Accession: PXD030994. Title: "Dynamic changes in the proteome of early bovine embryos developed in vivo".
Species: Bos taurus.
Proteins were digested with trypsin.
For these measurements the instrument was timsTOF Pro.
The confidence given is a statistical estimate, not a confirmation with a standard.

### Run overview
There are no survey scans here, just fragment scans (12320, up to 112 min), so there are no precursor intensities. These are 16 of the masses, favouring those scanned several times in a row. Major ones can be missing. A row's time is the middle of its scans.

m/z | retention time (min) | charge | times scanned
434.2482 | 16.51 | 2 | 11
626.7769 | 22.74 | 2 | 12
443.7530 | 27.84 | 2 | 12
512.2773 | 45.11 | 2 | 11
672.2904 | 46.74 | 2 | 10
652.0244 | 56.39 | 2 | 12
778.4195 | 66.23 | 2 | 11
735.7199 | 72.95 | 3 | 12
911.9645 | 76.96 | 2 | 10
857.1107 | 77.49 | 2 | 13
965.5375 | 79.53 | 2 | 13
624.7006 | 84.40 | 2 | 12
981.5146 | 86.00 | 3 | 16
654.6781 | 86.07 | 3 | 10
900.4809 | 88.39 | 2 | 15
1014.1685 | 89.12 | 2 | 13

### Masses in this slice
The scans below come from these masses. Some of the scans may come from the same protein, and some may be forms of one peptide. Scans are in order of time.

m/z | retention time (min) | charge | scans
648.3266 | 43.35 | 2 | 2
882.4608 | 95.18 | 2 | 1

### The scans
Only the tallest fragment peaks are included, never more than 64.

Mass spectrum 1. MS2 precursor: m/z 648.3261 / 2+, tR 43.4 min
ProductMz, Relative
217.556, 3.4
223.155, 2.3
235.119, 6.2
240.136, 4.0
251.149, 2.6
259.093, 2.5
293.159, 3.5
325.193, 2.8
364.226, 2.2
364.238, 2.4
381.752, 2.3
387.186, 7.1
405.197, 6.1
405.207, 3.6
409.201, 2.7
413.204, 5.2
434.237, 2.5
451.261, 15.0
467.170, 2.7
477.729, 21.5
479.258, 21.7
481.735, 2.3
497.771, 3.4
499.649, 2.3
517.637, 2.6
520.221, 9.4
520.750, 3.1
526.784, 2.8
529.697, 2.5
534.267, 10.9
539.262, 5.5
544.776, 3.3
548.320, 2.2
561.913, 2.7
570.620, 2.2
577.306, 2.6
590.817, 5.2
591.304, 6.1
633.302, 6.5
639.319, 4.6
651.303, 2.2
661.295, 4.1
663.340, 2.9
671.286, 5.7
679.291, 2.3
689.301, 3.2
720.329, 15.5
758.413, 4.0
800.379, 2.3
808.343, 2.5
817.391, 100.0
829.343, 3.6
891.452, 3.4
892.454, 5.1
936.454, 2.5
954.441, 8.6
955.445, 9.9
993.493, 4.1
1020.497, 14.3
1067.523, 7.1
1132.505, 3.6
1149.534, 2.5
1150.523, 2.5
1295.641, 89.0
Possible identities:
* DLLHPSLDEEK: firm
Protein: Small ribosomal subunit protein eS27-like (RPS27L, Q3T0B7)
Peak identities: 223.155 internal LH-CO, 235.119 internal HP, 251.149 internal LH, 259.093 internal EE, 387.186 y3-H2O, 405.197 y3, 409.201 y7++, 451.261 a4, 477.729 y8++, 479.258 b4, 520.221 y4, 534.267 y9++, 590.817 y10++, 633.302 y5, 639.319 p-H2O++, 663.340 b6, 671.286 internal PSLDEE, 720.329 y6, 758.413 b7-H2O, 800.379 y7-NH3, 817.391 y7, 891.452 b8, 936.454 y8-H2O, 954.441 y8, 955.445 y8 isotope, 1020.497 b9, 1067.523 y9, 1149.534 b10, 1295.641 p

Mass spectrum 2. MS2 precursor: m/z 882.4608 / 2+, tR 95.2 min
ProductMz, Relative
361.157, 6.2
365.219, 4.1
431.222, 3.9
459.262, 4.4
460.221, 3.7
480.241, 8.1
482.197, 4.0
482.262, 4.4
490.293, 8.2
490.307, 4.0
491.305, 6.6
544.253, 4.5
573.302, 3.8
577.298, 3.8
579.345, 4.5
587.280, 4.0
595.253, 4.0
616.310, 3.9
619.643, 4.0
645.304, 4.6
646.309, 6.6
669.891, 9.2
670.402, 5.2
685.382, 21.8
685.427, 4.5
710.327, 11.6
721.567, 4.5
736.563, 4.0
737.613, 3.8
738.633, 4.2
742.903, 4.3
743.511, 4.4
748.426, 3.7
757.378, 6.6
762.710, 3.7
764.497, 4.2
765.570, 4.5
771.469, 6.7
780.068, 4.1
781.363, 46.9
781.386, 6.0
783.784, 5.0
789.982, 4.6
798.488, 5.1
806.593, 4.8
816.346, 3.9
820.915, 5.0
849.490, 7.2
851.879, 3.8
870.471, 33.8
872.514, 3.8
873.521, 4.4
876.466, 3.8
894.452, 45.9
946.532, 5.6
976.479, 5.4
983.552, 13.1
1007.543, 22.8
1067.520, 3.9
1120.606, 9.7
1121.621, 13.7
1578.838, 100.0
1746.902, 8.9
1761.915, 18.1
Possible identities:
* GQPFDVLLIATEEGFK: good
Protein: Galectin (LGALS7, A0A3Q1MTP5)
Peak identities: 480.241 y4, 710.327 y6, 757.378 b7, 781.363 y7, 870.471 b8, 894.452 y8, 983.552 b9, 1007.543 y9, 1120.606 y10, 1578.838 y14

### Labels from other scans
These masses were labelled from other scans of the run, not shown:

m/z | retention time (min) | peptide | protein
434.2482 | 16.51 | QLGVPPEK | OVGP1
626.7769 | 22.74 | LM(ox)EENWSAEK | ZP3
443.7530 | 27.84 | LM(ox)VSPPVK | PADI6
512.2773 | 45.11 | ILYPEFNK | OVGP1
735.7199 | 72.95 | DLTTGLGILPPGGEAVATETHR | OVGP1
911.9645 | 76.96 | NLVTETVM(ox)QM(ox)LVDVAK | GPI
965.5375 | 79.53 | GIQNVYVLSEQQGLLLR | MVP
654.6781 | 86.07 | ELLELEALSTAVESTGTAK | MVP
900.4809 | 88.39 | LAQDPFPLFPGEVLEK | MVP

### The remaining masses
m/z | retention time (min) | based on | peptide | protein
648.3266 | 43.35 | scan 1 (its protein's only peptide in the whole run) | DLLHPSLDEEK | RPS27L (rests on one peptide)
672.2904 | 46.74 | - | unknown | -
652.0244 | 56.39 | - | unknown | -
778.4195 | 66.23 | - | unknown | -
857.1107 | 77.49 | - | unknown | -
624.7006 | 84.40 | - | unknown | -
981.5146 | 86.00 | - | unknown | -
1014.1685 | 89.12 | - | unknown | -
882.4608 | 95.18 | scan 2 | GQPFDVLLIATEEGFK | LGALS7